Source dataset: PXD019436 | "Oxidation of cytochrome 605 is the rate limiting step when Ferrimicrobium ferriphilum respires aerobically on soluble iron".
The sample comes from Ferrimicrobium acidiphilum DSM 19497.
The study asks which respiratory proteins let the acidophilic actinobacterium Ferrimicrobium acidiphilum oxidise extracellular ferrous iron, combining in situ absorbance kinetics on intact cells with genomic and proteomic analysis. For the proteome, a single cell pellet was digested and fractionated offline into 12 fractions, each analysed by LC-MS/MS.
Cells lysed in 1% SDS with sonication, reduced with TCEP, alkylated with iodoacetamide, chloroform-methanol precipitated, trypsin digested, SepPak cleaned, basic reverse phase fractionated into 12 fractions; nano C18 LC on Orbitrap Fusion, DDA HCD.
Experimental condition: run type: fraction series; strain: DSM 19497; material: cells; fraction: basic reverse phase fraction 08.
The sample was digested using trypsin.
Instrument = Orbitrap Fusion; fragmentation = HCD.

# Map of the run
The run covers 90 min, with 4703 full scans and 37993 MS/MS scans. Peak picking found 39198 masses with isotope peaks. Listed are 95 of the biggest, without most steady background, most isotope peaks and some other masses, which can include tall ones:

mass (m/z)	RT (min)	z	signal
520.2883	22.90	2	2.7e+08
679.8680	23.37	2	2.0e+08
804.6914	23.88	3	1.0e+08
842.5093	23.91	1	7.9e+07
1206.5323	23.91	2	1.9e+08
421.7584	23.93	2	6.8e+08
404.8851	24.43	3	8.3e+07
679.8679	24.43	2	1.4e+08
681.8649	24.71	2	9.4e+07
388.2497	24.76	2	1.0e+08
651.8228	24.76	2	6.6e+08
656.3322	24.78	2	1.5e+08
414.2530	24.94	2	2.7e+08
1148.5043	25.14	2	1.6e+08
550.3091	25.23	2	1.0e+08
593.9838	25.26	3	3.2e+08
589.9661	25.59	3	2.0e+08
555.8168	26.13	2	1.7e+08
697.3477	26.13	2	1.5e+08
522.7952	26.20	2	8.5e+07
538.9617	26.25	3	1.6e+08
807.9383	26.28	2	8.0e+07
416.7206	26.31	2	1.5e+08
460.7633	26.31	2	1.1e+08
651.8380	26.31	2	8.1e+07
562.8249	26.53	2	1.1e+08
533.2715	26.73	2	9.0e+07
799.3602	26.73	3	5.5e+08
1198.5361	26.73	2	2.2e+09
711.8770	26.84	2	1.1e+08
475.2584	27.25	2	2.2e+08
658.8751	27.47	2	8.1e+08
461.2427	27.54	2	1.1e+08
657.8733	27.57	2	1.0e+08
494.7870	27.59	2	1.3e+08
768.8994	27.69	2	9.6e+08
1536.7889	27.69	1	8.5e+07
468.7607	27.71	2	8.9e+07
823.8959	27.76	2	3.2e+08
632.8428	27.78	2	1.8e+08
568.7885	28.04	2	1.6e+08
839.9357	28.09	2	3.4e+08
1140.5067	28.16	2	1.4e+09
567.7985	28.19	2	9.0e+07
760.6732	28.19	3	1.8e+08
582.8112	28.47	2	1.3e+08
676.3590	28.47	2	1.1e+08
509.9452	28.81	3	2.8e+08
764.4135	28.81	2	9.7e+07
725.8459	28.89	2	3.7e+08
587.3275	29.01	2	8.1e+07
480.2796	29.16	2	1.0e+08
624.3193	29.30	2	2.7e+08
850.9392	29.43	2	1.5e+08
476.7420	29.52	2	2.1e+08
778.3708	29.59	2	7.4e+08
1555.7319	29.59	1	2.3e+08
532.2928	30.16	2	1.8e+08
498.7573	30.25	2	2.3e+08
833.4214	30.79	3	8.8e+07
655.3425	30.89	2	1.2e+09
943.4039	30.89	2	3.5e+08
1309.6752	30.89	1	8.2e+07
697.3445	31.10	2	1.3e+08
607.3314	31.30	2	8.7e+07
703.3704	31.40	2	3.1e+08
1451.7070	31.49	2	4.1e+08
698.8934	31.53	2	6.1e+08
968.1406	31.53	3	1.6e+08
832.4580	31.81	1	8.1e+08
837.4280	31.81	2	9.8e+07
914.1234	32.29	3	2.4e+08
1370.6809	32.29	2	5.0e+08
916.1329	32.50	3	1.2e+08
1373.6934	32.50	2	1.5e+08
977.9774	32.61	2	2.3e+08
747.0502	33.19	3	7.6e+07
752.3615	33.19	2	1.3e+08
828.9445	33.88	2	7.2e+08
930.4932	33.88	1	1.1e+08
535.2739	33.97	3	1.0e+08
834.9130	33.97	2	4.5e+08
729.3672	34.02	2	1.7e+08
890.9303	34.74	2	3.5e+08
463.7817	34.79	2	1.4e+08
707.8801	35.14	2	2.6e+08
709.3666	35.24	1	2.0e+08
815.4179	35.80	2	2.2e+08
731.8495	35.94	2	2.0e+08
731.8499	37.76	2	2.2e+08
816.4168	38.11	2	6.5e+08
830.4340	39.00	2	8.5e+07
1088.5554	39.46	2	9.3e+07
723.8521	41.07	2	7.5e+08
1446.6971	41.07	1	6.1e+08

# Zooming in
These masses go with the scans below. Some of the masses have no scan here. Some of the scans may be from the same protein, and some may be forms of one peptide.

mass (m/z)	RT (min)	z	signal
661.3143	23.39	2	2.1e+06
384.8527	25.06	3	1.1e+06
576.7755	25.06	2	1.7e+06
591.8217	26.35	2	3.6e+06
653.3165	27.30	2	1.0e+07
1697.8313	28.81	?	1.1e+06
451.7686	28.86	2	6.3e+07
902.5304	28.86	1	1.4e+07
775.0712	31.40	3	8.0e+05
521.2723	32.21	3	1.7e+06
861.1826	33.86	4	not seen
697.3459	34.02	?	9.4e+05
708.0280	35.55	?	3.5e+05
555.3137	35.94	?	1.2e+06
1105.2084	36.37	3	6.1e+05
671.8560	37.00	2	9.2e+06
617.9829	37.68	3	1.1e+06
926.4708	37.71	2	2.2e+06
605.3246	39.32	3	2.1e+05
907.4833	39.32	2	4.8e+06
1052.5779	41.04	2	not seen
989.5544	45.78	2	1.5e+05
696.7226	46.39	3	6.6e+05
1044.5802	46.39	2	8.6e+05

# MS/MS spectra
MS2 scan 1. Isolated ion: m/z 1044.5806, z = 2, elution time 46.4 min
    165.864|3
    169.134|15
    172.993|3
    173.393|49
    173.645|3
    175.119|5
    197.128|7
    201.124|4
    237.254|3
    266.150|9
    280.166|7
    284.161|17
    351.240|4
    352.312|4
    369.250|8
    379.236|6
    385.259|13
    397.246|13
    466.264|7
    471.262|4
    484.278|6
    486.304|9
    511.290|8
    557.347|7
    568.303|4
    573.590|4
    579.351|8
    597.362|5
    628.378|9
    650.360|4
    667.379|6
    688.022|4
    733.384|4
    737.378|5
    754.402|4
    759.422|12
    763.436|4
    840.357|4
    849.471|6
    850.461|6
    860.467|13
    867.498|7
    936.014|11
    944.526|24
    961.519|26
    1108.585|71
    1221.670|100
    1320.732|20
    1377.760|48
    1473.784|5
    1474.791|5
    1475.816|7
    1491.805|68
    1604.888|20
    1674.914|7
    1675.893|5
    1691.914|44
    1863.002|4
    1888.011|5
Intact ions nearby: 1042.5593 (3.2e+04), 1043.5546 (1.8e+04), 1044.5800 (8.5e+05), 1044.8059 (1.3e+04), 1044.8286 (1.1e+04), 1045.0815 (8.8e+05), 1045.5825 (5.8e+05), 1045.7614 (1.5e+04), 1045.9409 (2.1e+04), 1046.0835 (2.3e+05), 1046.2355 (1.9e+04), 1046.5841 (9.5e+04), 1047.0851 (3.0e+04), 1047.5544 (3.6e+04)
Sequences that fit:
  LSPVSLNGVIFTTMAATPLR - 0.99
Source protein: PBP domain-containing protein (FEAC_05050, A0A0D8FYS0)
Interpreted peaks:
| m/z | ion |
|---|---|
| 1221.67 | y11 |
| 1108.59 | y10 |
| 1491.81 | y14 |
| 1377.76 | y13 |
| 1691.91 | y16 |
| 961.52 | y9 |
| 944.53 | y18^2+ |
| 1604.89 | y15 |
| 1320.73 | y12 |
| 284.16 | SPV internal |
| 169.13 | PV-28 internal |
| 860.47 | y8 |
| 385.26 | y3 |
| 397.25 | b4 |
| 759.42 | y7 |
| 936.01 | y18-17^2+ |
| 266.15 | SPV-18 internal |
| 628.38 | y6 |
| 486.30 | y4 |
| 511.29 | PVSLN internal |
| 579.35 | b6-18 |
| 369.25 | a4 |
| 197.13 | PV internal |
| 466.26 | b5-18 |
| 557.35 | y5 |
| 280.17 | b3-18 |
| 867.50 | b9 |
| 850.46 | b9-17 |
| 379.24 | b4-18 |
| 484.28 | b5 |
| 1474.79 | y14-17 |
| 1473.78 | y14-18 |
| 175.12 | y1 |
| 597.36 | b6 |
| 201.12 | b2 |

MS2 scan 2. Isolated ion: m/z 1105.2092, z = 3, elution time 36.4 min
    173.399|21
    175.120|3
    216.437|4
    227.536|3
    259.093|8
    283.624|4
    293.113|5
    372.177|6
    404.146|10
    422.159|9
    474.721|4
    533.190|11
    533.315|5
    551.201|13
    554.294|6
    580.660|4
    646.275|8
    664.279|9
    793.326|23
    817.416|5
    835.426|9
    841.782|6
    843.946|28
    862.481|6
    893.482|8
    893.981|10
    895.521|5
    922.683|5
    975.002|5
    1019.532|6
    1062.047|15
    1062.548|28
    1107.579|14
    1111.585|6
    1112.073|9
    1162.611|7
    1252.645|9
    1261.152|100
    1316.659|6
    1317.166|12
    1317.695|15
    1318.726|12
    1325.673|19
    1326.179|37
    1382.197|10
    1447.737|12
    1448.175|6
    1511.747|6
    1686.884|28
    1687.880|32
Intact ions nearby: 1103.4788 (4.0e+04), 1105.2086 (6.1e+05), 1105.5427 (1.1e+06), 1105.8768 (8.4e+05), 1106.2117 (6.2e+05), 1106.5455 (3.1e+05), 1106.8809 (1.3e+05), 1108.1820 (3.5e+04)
Sequences that fit:
  EYEELEPTTVSSYVPSNAPIPDHEVIIER - 0.90
Source protein: Translation initiation factor IF-2 (infB, A0A0D8FYI4)
Interpreted peaks:
| m/z | ion |
|---|---|
| 1261.15 | y23^2+ |
| 1326.18 | y24^2+ 13C |
| 1687.88 | y15 13C |
| 843.95 | y15^2+ |
| 1062.55 | y19^2+ 13C |
| 1686.88 | y15 |
| 793.33 | b6 |
| 1325.67 | y24^2+ |
| 1062.05 | y19^2+ |
| 1317.70 | y11 |
| 1107.58 | y9 |
| 551.20 | b4 |
| 1317.17 | y24-17^2+ |
| 533.19 | b4-18 |
| 1382.20 | y25^2+ |
| 404.15 | b3-18 |
| 893.98 | y16^2+ 13C |
| 422.16 | b3 |
| 1252.65 | y23-17^2+ |
| 664.28 | b5 |
| 835.43 | y15-17^2+ |
| 259.09 | EE internal |
| 646.28 | b5-18 |
| 893.48 | y16^2+ |
| 372.18 | EEL internal |
| 1316.66 | y24-18^2+ |
| 1111.59 | y20^2+ |
| 554.29 | y9^2+ |
| 293.11 | b2 |
| 975.00 | y17^2+ |
| 175.12 | y1 |

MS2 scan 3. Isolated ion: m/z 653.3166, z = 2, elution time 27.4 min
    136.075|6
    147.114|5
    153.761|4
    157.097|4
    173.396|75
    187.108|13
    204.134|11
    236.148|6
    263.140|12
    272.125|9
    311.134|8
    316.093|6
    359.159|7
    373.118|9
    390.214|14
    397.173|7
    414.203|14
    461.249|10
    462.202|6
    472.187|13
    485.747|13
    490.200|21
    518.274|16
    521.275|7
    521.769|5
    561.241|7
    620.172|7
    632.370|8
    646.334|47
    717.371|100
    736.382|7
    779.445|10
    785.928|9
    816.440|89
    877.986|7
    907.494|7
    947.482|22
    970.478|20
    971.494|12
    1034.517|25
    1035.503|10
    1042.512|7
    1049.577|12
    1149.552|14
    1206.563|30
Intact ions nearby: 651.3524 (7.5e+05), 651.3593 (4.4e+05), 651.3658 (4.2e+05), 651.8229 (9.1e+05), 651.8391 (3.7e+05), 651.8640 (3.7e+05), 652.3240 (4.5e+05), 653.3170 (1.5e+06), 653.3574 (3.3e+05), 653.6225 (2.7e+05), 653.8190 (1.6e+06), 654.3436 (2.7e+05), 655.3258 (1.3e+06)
Sequences that fit:
  VGDSMVAGQAWGK - 0.99
Source protein: Translation initiation factor IF-2 (infB, A0A0D8FYI4)
Interpreted peaks:
| m/z | ion |
|---|---|
| 717.37 | y7 |
| 816.44 | y8 |
| 646.33 | y6 |
| 1206.56 | y12 |
| 1034.52 | y10 |
| 947.48 | y9 |
| 490.20 | b5 |
| 390.21 | y3 |
| 1149.55 | y11 |
| 472.19 | b5-18 |
| 187.11 | y2-17 |
| 204.13 | y2 |
| 461.25 | y4 |
| 272.13 | b3 |
| 359.16 | b4 |
| 462.20 | a5 |
| 147.11 | y1 |
| 157.10 | b2 |

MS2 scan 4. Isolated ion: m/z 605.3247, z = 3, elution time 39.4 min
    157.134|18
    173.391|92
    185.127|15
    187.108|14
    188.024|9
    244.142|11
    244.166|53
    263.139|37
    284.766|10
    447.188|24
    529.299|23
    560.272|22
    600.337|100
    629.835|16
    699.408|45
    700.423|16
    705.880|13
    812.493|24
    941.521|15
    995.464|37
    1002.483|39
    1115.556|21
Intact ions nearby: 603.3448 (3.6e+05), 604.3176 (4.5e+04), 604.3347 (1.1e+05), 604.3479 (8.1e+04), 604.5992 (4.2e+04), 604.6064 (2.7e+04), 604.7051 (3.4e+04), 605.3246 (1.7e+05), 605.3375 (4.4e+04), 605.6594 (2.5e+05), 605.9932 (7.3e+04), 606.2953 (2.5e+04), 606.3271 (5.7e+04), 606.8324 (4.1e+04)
Sequences that fit:
  AILEEPGYELVAAVDPK - 0.99
Source protein: 4-hydroxy-tetrahydrodipicolinate reductase (dapB, A0A0D8FWD4)
Interpreted peaks:
| m/z | ion |
|---|---|
| 600.34 | y6 |
| 244.17 | y2 |
| 699.41 | y7 |
| 1002.48 | b9 |
| 812.49 | y8 |
| 447.19 | EPGY internal |
| 529.30 | y5 |
| 560.27 | PGYEL internal |
| 1115.56 | b10 |
| 157.13 | a2 |
| 629.84 | y12^2+ |
| 185.13 | b2 |
| 941.52 | y9 |

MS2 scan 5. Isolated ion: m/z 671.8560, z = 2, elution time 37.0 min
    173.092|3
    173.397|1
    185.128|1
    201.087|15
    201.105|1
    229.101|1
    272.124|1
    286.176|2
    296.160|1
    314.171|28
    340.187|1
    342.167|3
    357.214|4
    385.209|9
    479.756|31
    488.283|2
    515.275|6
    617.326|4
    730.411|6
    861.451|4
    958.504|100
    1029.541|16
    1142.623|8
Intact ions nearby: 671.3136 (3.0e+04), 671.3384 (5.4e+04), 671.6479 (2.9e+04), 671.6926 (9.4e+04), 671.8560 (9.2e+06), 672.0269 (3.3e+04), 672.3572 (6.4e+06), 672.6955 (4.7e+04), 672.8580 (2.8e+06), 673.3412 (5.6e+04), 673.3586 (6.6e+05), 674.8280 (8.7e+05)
Sequences that fit:
  AELAPMIEEIAR - 0.99
Source protein: Stress responsive A/B barrel domain protein (FEAC_00240, A0A0D8FXT5)
Interpreted peaks:
| m/z | ion |
|---|---|
| 958.50 | y8 |
| 479.76 | y8^2+ |
| 314.17 | b3 |
| 1029.54 | y9 |
| 201.09 | b2 |
| 385.21 | b4 |
| 1142.62 | y10 |
| 730.41 | y6 |
| 515.28 | y9^2+ |
| 861.45 | y7 |
| 617.33 | y5 |
| 357.21 | a4 |
| 173.09 | a2 |
| 286.18 | a3 |
| 488.28 | y4 |
| 229.10 | PM internal |
| 185.13 | LA internal |
| 296.16 | b3-18 |
| 201.11 | PM-28 internal |

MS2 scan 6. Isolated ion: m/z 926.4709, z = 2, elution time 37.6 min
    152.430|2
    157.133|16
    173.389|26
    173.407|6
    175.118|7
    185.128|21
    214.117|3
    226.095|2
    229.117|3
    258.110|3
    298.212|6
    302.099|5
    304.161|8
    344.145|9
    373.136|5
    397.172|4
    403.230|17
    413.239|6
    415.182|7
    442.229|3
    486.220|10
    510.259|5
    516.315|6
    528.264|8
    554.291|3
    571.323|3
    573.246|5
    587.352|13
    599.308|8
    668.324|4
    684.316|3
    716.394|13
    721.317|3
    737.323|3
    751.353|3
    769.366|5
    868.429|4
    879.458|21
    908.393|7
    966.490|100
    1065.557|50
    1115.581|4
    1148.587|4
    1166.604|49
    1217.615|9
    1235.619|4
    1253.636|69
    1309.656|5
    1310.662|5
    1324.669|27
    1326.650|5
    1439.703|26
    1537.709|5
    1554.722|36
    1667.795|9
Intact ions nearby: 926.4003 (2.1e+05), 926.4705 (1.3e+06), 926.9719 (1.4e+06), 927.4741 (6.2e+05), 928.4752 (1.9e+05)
Sequences that fit:
  ALLDDASTVSYEAIVER - 0.99
Source protein: Anthranilate synthase component 1 (trpE, A0A0D8FUL2)
Interpreted peaks:
| m/z | ion |
|---|---|
| 966.49 | y8 |
| 1253.64 | y11 |
| 1065.56 | y9 |
| 1166.60 | y10 |
| 1554.72 | y14 |
| 1324.67 | y12 |
| 1439.70 | y13 |
| 879.46 | y7 |
| 185.13 | b2 |
| 403.23 | y3 |
| 157.13 | a2 |
| 716.39 | y6 |
| 587.35 | y5 |
| 1667.80 | y15 |
| 344.15 | LDD internal |
| 304.16 | y2 |
| 528.26 | b5 |
| 599.31 | b6 |
| 175.12 | y1 |
| 415.18 | LDDA internal |
| 516.32 | y4 |
| 413.24 | b4 |
| 298.21 | b3 |
| 510.26 | b5-18 |
| 302.10 | DDA internal |
| 769.37 | b8-18 |
| 1537.71 | y14-17 |
| 1235.62 | y11-18 |
| 1148.59 | y10-18 |
| 668.32 | b7-18 |
| 229.12 | LD internal |

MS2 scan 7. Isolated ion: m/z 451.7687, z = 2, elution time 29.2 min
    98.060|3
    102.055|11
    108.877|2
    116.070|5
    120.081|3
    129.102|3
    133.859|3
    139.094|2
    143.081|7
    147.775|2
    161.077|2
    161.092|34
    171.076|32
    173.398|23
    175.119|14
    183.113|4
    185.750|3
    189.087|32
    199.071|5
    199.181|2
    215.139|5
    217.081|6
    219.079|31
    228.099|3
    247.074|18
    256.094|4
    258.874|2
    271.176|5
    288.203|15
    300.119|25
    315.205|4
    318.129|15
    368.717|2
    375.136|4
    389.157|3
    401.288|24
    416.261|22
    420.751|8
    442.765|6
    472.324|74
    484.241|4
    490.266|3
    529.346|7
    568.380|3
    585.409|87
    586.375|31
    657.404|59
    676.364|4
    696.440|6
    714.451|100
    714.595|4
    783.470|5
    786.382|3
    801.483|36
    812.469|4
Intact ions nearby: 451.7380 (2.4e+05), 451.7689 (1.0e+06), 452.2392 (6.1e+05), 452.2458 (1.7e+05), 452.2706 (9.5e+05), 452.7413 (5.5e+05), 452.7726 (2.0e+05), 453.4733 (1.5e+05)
Sequences that fit:
  TSELAILR - 0.99
Source protein: PBP domain-containing protein (FEAC_05050, A0A0D8FYS0)
Interpreted peaks:
| m/z | ion |
|---|---|
| 714.45 | y6 |
| 585.41 | y5 |
| 472.32 | y4 |
| 801.48 | y7 |
| 161.09 | a2 |
| 189.09 | b2 |
| 171.08 | b2-18 |
| 300.12 | b3-18 |
| 401.29 | y3 |
| 288.20 | y2 |
| 318.13 | b3 |
| 175.12 | y1 |
| 102.06 | Imm-E |
| 217.08 | SE internal |
| 442.77 | prec-18^2+ |
| 696.44 | y6-18 |
| 199.07 | SE-18 internal |
| 271.18 | y2-17 |
| 783.47 | y7-18 |
| 484.24 | b5-18 |
| 568.38 | y5-17 |

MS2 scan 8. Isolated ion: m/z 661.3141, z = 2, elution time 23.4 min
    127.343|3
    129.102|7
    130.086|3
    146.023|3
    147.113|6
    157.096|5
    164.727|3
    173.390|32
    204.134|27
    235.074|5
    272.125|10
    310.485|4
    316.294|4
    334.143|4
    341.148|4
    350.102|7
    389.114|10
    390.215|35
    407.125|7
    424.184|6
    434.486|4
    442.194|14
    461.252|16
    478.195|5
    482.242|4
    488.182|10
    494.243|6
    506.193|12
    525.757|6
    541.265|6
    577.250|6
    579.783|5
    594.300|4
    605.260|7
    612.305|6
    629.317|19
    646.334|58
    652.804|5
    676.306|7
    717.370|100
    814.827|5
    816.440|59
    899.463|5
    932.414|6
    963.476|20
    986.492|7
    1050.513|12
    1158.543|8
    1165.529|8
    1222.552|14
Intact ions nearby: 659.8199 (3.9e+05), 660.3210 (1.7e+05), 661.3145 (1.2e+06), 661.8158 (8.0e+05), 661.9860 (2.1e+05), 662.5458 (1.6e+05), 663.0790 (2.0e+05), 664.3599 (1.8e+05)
Against scan 3, this peptide measures about 16.00 Da heavier. Shared peaks include that scan's b3, y1, y2, y3, y4, y6, y7 and y8. Moved by the same mass: that scan's b5 to 506.19, y9 to 963.48, y10 to 1050.51, y11 to 1165.53, y12 to 1222.55.
Sequences that fit:
  VGDSM(ox)VAGQAWGK - 0.99
Source protein: Translation initiation factor IF-2 (infB, A0A0D8FYI4)
Interpreted peaks:
| m/z | ion |
|---|---|
| 717.37 | y7 |
| 816.44 | y8 |
| 646.33 | y6 |
| 390.22 | y3 |
| 204.13 | y2 |
| 963.48 | y9 |
| 629.32 | prec-64^2+ |
| 461.25 | y4 |
| 442.19 | b5-64 |
| 1222.55 | y12 |
| 506.19 | b5 |
| 1050.51 | y10 |
| 272.13 | b3 |
| 488.18 | b5-18 |
| 1165.53 | y11 |
| 350.10 | DSM(ox) internal |
| 605.26 | b6 |
| 129.10 | a2 |
| 407.13 | GDSM(ox) internal |
| 676.31 | b7 |
| 541.27 | b6-64 |
| 932.41 | b10 |
| 612.31 | b7-64 |
| 525.76 | y10^2+ |
| 147.11 | y1 |
| 478.20 | a5 |
| 157.10 | b2 |
| 235.07 | SM(ox) internal |
| 652.80 | prec-17^2+ |
| 482.24 | y9^2+ |
| 334.14 | SM(ox)V internal |
| 341.15 | b4-18 |
| 130.09 | y1-17 |

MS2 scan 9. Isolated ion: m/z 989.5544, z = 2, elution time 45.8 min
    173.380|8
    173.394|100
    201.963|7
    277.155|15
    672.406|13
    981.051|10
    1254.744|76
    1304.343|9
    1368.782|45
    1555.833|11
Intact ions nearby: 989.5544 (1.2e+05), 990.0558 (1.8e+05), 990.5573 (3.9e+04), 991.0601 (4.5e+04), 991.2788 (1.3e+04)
Sequences that fit:
  YLFSVNPGTTLLGQLGGIK - 0.60
Source protein: PBP domain-containing protein (FEAC_05050, A0A0D8FYS0), if the peptide is right
Interpreted peaks:
| m/z | ion |
|---|---|
| 1254.74 | y13 |
| 1368.78 | y14 |
| 277.16 | b2 |
| 672.41 | y7 |
| 981.05 | prec-17^2+ |

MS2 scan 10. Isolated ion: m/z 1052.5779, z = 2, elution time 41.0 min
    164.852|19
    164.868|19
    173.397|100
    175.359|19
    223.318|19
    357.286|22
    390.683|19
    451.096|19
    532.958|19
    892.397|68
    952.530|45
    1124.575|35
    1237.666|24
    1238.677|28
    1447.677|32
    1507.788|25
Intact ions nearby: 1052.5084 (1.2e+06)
Relative to scan 1, this peptide measures about 15.99 Da heavier. Shifted by that mass, divided by the ion's charge: scan 1's y10 to 1124.58, y11 to 1237.67, y14 to 1507.79, y18^2+ to 952.53.
Sequences that fit:
  LSPVSLNGVIFTTM(ox)AATPLR - 0.60
Source protein: PBP domain-containing protein (FEAC_05050, A0A0D8FYS0), if the peptide is right
Interpreted peaks:
| m/z | ion |
|---|---|
| 952.53 | y18^2+ |
| 1124.58 | y10 |
| 1238.68 | y11 13C |
| 1507.79 | y14 |
| 1237.67 | y11 |

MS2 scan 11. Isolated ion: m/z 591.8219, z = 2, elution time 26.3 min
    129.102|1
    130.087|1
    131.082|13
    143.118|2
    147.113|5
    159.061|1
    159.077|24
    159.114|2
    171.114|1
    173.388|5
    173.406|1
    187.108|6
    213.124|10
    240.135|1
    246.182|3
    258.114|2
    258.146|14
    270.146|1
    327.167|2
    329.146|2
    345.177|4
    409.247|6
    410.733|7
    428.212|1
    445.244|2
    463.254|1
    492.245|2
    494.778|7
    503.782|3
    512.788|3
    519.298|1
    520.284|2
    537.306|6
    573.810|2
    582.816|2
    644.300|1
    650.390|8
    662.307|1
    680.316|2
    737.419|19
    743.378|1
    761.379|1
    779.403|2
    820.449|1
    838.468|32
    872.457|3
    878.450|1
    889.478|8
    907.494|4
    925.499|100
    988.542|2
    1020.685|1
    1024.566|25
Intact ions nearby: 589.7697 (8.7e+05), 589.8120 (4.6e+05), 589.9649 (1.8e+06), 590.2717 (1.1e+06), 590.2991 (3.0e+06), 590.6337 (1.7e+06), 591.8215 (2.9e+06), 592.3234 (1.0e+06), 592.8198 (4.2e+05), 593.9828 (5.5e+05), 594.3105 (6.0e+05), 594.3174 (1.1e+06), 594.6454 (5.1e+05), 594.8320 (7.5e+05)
Sequences that fit:
  SAVSTSLQYVK - 0.99
Source protein: Holin-X, holin superfamily III (FEAC_02320, A0A0D8FXB5)
Interpreted peaks:
| m/z | ion |
|---|---|
| 925.50 | y8 |
| 838.47 | y7 |
| 1024.57 | y9 |
| 159.08 | b2 |
| 737.42 | y6 |
| 258.15 | b3 |
| 131.08 | a2 |
| 650.39 | y5 |
| 410.73 | y7-18^2+ |
| 537.31 | y4 |
| 409.25 | y3 |
| 187.11 | VS internal |
| 147.11 | y1 |
| 345.18 | b4 |
| 907.49 | y8-18 |
| 512.79 | y9^2+ |
| 246.18 | y2 |
| 503.78 | y9-18^2+ |
| 143.12 | AV-28 internal |
| 159.11 | VS-28 internal |
| 582.82 | prec-18^2+ |
| 327.17 | b4-18 |
| 492.25 | SLQY internal |
| 520.28 | y4-17 |
| 129.10 | y1-18 |
| 130.09 | y1-17 |
| 463.25 | y8^2+ |
| 428.21 | b5-18 |
| 240.14 | b3-18 |
| 171.11 | AV internal |
| 820.45 | y7-18 |

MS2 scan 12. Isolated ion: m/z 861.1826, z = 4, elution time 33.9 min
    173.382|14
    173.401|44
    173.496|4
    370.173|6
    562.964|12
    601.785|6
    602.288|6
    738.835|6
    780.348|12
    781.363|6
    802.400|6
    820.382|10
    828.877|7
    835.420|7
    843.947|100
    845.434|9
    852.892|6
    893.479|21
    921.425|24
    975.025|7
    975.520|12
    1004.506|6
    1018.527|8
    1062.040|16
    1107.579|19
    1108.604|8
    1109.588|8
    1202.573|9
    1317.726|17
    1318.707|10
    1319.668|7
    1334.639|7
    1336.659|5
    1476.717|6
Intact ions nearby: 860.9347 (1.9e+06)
Relative to scan 2, this peptide measures about 128.10 Da heavier. Shared peaks include that scan's y9, y15^2+, y16^2+ and y19^2+. Shifted by that mass: scan 2's b6 to 921.43 (b7 here).
Sequences that fit:
  KEYEELEPTTVSSYVPSNAPIPDHEVIIER - 0.90
Source protein: Translation initiation factor IF-2 (infB, A0A0D8FYI4)
Interpreted peaks:
| m/z | ion |
|---|---|
| 843.95 | y15^2+ |
| 921.43 | b7 |
| 893.48 | y16^2+ |
| 1107.58 | y9 |
| 1317.73 | y11 |
| 1062.04 | y19^2+ |
| 975.52 | y17^2+ 13C |
| 562.96 | y15^3+ |
| 820.38 | b14-17^2+ |
| 1202.57 | b10-18 |
| 1018.53 | y18^2+ |
| 975.03 | y17^2+ |
| 835.42 | y15-17^2+ |
| 828.88 | b14^2+ |
| 602.29 | b10-18^2+ 13C |
| 370.17 | PSNA internal |
| 601.79 | b10-18^2+ |
| 738.84 | b13-17^2+ |

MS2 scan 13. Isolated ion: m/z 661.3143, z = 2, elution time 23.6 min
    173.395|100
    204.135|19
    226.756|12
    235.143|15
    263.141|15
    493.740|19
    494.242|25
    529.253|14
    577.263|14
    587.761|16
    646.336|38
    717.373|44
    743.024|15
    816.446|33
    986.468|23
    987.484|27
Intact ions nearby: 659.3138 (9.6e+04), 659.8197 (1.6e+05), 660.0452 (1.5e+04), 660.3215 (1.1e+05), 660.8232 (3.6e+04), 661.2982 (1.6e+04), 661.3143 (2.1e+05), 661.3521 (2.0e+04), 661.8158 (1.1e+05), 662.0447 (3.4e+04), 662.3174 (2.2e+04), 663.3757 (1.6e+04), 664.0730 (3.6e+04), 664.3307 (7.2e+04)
Same precursor as scan 8 and at about the same time. Shared peaks include that scan's y2, y6, y7 and y8.
Sequences that fit:
  VGDSM(ox)VAGQAWGK - 0.90
Source protein: Translation initiation factor IF-2 (infB, A0A0D8FYI4)
Interpreted peaks:
| m/z | ion |
|---|---|
| 717.37 | y7 |
| 646.34 | y6 |
| 816.45 | y8 |
| 204.14 | y2 |

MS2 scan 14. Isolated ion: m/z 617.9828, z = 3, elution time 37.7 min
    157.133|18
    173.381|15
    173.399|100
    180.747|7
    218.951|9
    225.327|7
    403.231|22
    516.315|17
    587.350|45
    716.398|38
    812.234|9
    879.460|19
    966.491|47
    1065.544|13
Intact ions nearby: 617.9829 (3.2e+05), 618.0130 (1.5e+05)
Same neutral mass as scan 6, at another charge and at about the same time. The peaks in common include scan 6's y3, y4, y5, y6, y7 and y8.
Sequences that fit:
  ALLDDASTVSYEAIVER - 0.90
Source protein: Anthranilate synthase component 1 (trpE, A0A0D8FUL2)
Interpreted peaks:
| m/z | ion |
|---|---|
| 966.49 | y8 |
| 587.35 | y5 |
| 716.40 | y6 |
| 403.23 | y3 |
| 879.46 | y7 |
| 157.13 | a2 |
| 516.32 | y4 |

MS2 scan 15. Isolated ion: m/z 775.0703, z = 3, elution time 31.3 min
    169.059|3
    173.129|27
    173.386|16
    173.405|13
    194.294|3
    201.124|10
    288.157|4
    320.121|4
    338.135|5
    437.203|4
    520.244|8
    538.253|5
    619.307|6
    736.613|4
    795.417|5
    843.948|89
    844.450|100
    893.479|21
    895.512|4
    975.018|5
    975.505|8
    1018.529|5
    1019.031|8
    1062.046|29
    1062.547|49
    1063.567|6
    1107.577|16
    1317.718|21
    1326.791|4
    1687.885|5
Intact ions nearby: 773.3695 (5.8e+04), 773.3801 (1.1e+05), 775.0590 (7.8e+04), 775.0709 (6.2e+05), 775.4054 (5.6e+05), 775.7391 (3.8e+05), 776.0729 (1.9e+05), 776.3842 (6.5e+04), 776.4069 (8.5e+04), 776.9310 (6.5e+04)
Relative to scan 2, the neutral mass is about 990.42 Da lighter. The peaks in common include that scan's y9, y11, y15^2+, y16^2+, y17^2+ and y19^2+.
Sequences that fit:
  TVSSYVPSNAPIPDHEVIIER - 0.90
Source protein: Translation initiation factor IF-2 (infB, A0A0D8FYI4)
Interpreted peaks:
| m/z | ion |
|---|---|
| 844.45 | y15^2+ 13C |
| 843.95 | y15^2+ |
| 1062.55 | y19^2+ 13C |
| 1062.05 | y19^2+ |
| 173.13 | a2 |
| 1317.72 | y11 |
| 893.48 | y16^2+ |
| 1107.58 | y9 |
| 201.12 | b2 |
| 520.24 | b5-18 |
| 1019.03 | y18^2+ 13C |
| 619.31 | b6-18 |
| 975.02 | y17^2+ |
| 538.25 | b5 |
| 338.14 | SSY internal |
| 1018.53 | y18^2+ |
| 795.42 | y14^2+ |
| 288.16 | b3 |
| 437.20 | VSSY internal |

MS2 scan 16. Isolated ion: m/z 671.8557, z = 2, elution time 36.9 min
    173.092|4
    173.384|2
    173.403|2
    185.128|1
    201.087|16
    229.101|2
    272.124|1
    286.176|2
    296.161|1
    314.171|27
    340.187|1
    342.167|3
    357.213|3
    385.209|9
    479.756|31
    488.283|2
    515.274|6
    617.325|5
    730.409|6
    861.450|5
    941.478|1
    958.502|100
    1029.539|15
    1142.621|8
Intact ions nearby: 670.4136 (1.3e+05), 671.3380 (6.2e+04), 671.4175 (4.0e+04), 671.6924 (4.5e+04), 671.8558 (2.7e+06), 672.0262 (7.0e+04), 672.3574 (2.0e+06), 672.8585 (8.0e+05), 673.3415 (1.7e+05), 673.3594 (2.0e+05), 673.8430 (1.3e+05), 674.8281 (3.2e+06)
The same precursor as scan 5 and at about the same time. Shared peaks include that scan's y5, y6, y7, y8, y8^2+, y9, y9^2+ and y10.
Sequences that fit:
  AELAPMIEEIAR - 0.99
Source protein: Stress responsive A/B barrel domain protein (FEAC_00240, A0A0D8FXT5)
Interpreted peaks:
| m/z | ion |
|---|---|
| 958.50 | y8 |
| 479.76 | y8^2+ |
| 314.17 | b3 |
| 201.09 | b2 |
| 1029.54 | y9 |
| 385.21 | b4 |
| 1142.62 | y10 |
| 730.41 | y6 |
| 515.27 | y9^2+ |
| 617.33 | y5 |
| 861.45 | y7 |
| 173.09 | a2 |
| 357.21 | a4 |
| 229.10 | PM internal |
| 488.28 | y4 |
| 286.18 | a3 |
| 296.16 | b3-18 |
| 185.13 | LA internal |
| 941.48 | y8-17 |

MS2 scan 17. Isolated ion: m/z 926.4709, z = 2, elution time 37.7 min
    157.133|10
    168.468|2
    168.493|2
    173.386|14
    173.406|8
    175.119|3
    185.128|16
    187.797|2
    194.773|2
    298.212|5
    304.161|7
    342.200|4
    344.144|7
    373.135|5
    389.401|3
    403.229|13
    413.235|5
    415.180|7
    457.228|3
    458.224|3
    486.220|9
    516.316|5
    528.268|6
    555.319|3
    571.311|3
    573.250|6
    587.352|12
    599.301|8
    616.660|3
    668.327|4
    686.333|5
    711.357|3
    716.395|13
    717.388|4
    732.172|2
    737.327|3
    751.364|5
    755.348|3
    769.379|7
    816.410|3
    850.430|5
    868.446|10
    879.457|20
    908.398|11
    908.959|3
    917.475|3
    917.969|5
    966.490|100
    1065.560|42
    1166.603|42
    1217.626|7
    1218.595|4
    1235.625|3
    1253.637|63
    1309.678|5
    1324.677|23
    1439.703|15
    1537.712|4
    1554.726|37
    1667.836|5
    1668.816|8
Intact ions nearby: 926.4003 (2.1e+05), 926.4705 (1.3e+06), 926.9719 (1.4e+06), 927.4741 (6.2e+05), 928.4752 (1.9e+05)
The same precursor as scan 6 and at about the same time. Shared peaks include scan 6's y7, y8, y9, y10, y11, y12, y13 and y14.
Sequences that fit:
  ALLDDASTVSYEAIVER - 0.99
Source protein: Anthranilate synthase component 1 (trpE, A0A0D8FUL2)
Interpreted peaks:
| m/z | ion |
|---|---|
| 966.49 | y8 |
| 1253.64 | y11 |
| 1166.60 | y10 |
| 1065.56 | y9 |
| 1554.73 | y14 |
| 1324.68 | y12 |
| 879.46 | y7 |
| 185.13 | b2 |
| 1439.70 | y13 |
| 716.40 | y6 |
| 403.23 | y3 |
| 587.35 | y5 |
| 868.45 | b9-18 |
| 157.13 | a2 |
| 599.30 | b6 |
| 769.38 | b8-18 |
| 304.16 | y2 |
| 415.18 | LDDA internal |
| 344.14 | LDD internal |
| 528.27 | b5 |
| 686.33 | b7 |
| 516.32 | y4 |
| 413.24 | b4 |
| 917.97 | prec-18^2+ 13C |
| 298.21 | b3 |
| 1537.71 | y14-17 |
| 342.20 | LLD internal |
| 668.33 | b7-18 |
| 1235.63 | y11-18 |
| 917.48 | prec-18^2+ |
| 571.31 | a6 |
| 175.12 | y1 |
| 457.23 | LLDD internal |
| 711.36 | y13-18^2+ |

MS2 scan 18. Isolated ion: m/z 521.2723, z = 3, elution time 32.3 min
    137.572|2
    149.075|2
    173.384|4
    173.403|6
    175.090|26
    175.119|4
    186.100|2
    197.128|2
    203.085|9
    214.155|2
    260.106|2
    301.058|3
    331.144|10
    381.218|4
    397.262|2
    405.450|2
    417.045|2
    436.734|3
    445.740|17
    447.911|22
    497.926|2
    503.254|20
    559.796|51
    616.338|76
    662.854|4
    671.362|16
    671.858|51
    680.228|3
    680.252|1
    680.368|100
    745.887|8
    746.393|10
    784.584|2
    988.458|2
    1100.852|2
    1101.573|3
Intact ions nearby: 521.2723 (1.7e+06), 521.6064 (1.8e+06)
Sequences that fit:
  AMQIIDELESTRR - 0.99
Source protein: Anthranilate synthase component 1 (trpE, A0A0D8FUL2)
Interpreted peaks:
| m/z | ion |
|---|---|
| 680.37 | y11^2+ |
| 616.34 | y10^2+ |
| 559.80 | y9^2+ |
| 671.86 | y11-17^2+ |
| 175.09 | a2 |
| 503.25 | y8^2+ |
| 445.74 | y7^2+ |
| 671.36 | y11-18^2+ |
| 331.14 | b3 |
| 746.39 | y12^2+ 13C |
| 203.09 | b2 |
| 745.89 | y12^2+ |
| 175.12 | y1 |
| 381.22 | y6^2+ |
| 436.73 | y7-18^2+ |
| 260.11 | MQ internal |

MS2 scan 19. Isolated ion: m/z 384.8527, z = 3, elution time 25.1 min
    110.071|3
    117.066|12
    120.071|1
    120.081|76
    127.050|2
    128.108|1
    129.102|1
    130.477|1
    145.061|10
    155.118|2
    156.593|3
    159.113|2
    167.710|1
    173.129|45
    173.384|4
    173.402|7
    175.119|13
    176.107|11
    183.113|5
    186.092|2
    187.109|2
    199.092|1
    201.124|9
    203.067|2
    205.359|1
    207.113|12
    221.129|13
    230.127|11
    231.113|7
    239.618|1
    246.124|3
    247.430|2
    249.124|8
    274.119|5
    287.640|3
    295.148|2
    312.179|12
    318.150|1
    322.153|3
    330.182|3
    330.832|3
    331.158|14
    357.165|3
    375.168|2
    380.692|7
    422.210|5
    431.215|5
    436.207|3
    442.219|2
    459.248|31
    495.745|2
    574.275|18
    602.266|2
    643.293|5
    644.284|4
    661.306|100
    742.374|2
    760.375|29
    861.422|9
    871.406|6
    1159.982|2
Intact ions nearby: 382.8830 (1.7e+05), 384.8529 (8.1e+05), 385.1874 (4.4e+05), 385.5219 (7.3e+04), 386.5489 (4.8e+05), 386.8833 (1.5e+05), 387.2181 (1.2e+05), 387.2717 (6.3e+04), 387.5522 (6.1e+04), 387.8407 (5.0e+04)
Sequences that fit:
  GSFTVSDFHR - 0.99
Source protein: Uncharacterized protein (FEAC_19770, A0A0D8FVH6)
Interpreted peaks:
| m/z | ion |
|---|---|
| 661.31 | y5 |
| 120.08 | Imm-F |
| 173.13 | TV-28 internal |
| 459.25 | y3 |
| 760.38 | y6 |
| 574.28 | y4 |
| 331.16 | y5^2+ |
| 221.13 | FT-28 internal |
| 175.12 | y1 |
| 117.07 | a2 |
| 312.18 | y2 |
| 230.13 | y3^2+ |
| 145.06 | b2 |
| 201.12 | TV internal |
| 861.42 | y7 |
| 249.12 | FT internal |
| 231.11 | FT-18 internal |
| 380.69 | y6^2+ |
| 643.29 | y5-18 |
| 431.22 | y7^2+ |
| 274.12 | b3-18 |
| 183.11 | TV-18 internal |
| 422.21 | y7-18^2+ |
| 644.28 | y5-17 |
| 156.59 | y2^2+ |
| 110.07 | Imm-H |
| 287.64 | y4^2+ |
| 322.15 | y5-18^2+ |
| 495.75 | y8-18^2+ |
| 159.11 | VS-28 internal |
| 442.22 | y3-17 |
| 127.05 | b2-18 |
| 375.17 | b4-18 |
| 187.11 | VS internal |
| 203.07 | SD internal |

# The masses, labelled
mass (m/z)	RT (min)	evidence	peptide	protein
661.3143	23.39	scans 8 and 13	VGDSM(ox)VAGQAWGK	infB
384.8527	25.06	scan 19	GSFTVSDFHR	Uncharacterized protein (A0A0D8FVH6)
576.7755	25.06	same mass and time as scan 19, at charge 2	GSFTVSDFHR	Uncharacterized protein (A0A0D8FVH6)
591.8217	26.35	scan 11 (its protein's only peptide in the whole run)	SAVSTSLQYVK	Holin-X, holin superfamily III (A0A0D8FXB5) (rests on one peptide)
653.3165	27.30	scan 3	VGDSMVAGQAWGK	infB
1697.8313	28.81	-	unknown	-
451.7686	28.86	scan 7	TSELAILR	PBP domain-containing protein (A0A0D8FYS0)
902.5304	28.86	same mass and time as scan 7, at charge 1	TSELAILR	PBP domain-containing protein (A0A0D8FYS0)
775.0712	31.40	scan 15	TVSSYVPSNAPIPDHEVIIER	infB
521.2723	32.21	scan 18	AMQIIDELESTRR	trpE
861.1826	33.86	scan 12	KEYEELEPTTVSSYVPSNAPIPDHEVIIER	infB
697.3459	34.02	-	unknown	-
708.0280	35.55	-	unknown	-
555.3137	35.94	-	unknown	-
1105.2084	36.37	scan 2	EYEELEPTTVSSYVPSNAPIPDHEVIIER	infB
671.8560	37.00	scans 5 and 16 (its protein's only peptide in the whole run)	AELAPMIEEIAR	Stress responsive A/B barrel domain protein (A0A0D8FXT5) (rests on one peptide)
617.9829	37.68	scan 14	ALLDDASTVSYEAIVER	trpE
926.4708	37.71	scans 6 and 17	ALLDDASTVSYEAIVER	trpE
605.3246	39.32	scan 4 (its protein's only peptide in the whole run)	AILEEPGYELVAAVDPK	dapB (rests on one peptide)
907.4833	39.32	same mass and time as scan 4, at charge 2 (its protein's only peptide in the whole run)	AILEEPGYELVAAVDPK	dapB (rests on one peptide)
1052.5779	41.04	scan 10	LSPVSLNGVIFTTM(ox)AATPLR (uncertain)	PBP domain-containing protein (A0A0D8FYS0), if the peptide is right
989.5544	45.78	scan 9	YLFSVNPGTTLLGQLGGIK (uncertain)	PBP domain-containing protein (A0A0D8FYS0), if the peptide is right
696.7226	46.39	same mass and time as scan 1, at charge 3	LSPVSLNGVIFTTMAATPLR	PBP domain-containing protein (A0A0D8FYS0)
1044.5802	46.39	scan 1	LSPVSLNGVIFTTMAATPLR	PBP domain-containing protein (A0A0D8FYS0)

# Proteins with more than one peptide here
- Scans 1 and 7: 2 peptides of PBP domain-containing protein (FEAC_05050, A0A0D8FYS0). These scans cover residues 43-62 and 291-298 of its 316 residues. Scans 9 and 10 may belong here too.
- Scans 2, 3, 8, 12, 13 and 15: 4 peptides of Translation initiation factor IF-2 (infB, A0A0D8FYI4). These scans cover residues 305-334 and 620-632 of its 919 residues.
- Scans 6, 14, 17 and 18: 2 peptides of Anthranilate synthase component 1 (trpE, A0A0D8FUL2). These scans cover residues 217-233 and 410-422 of its 500 residues.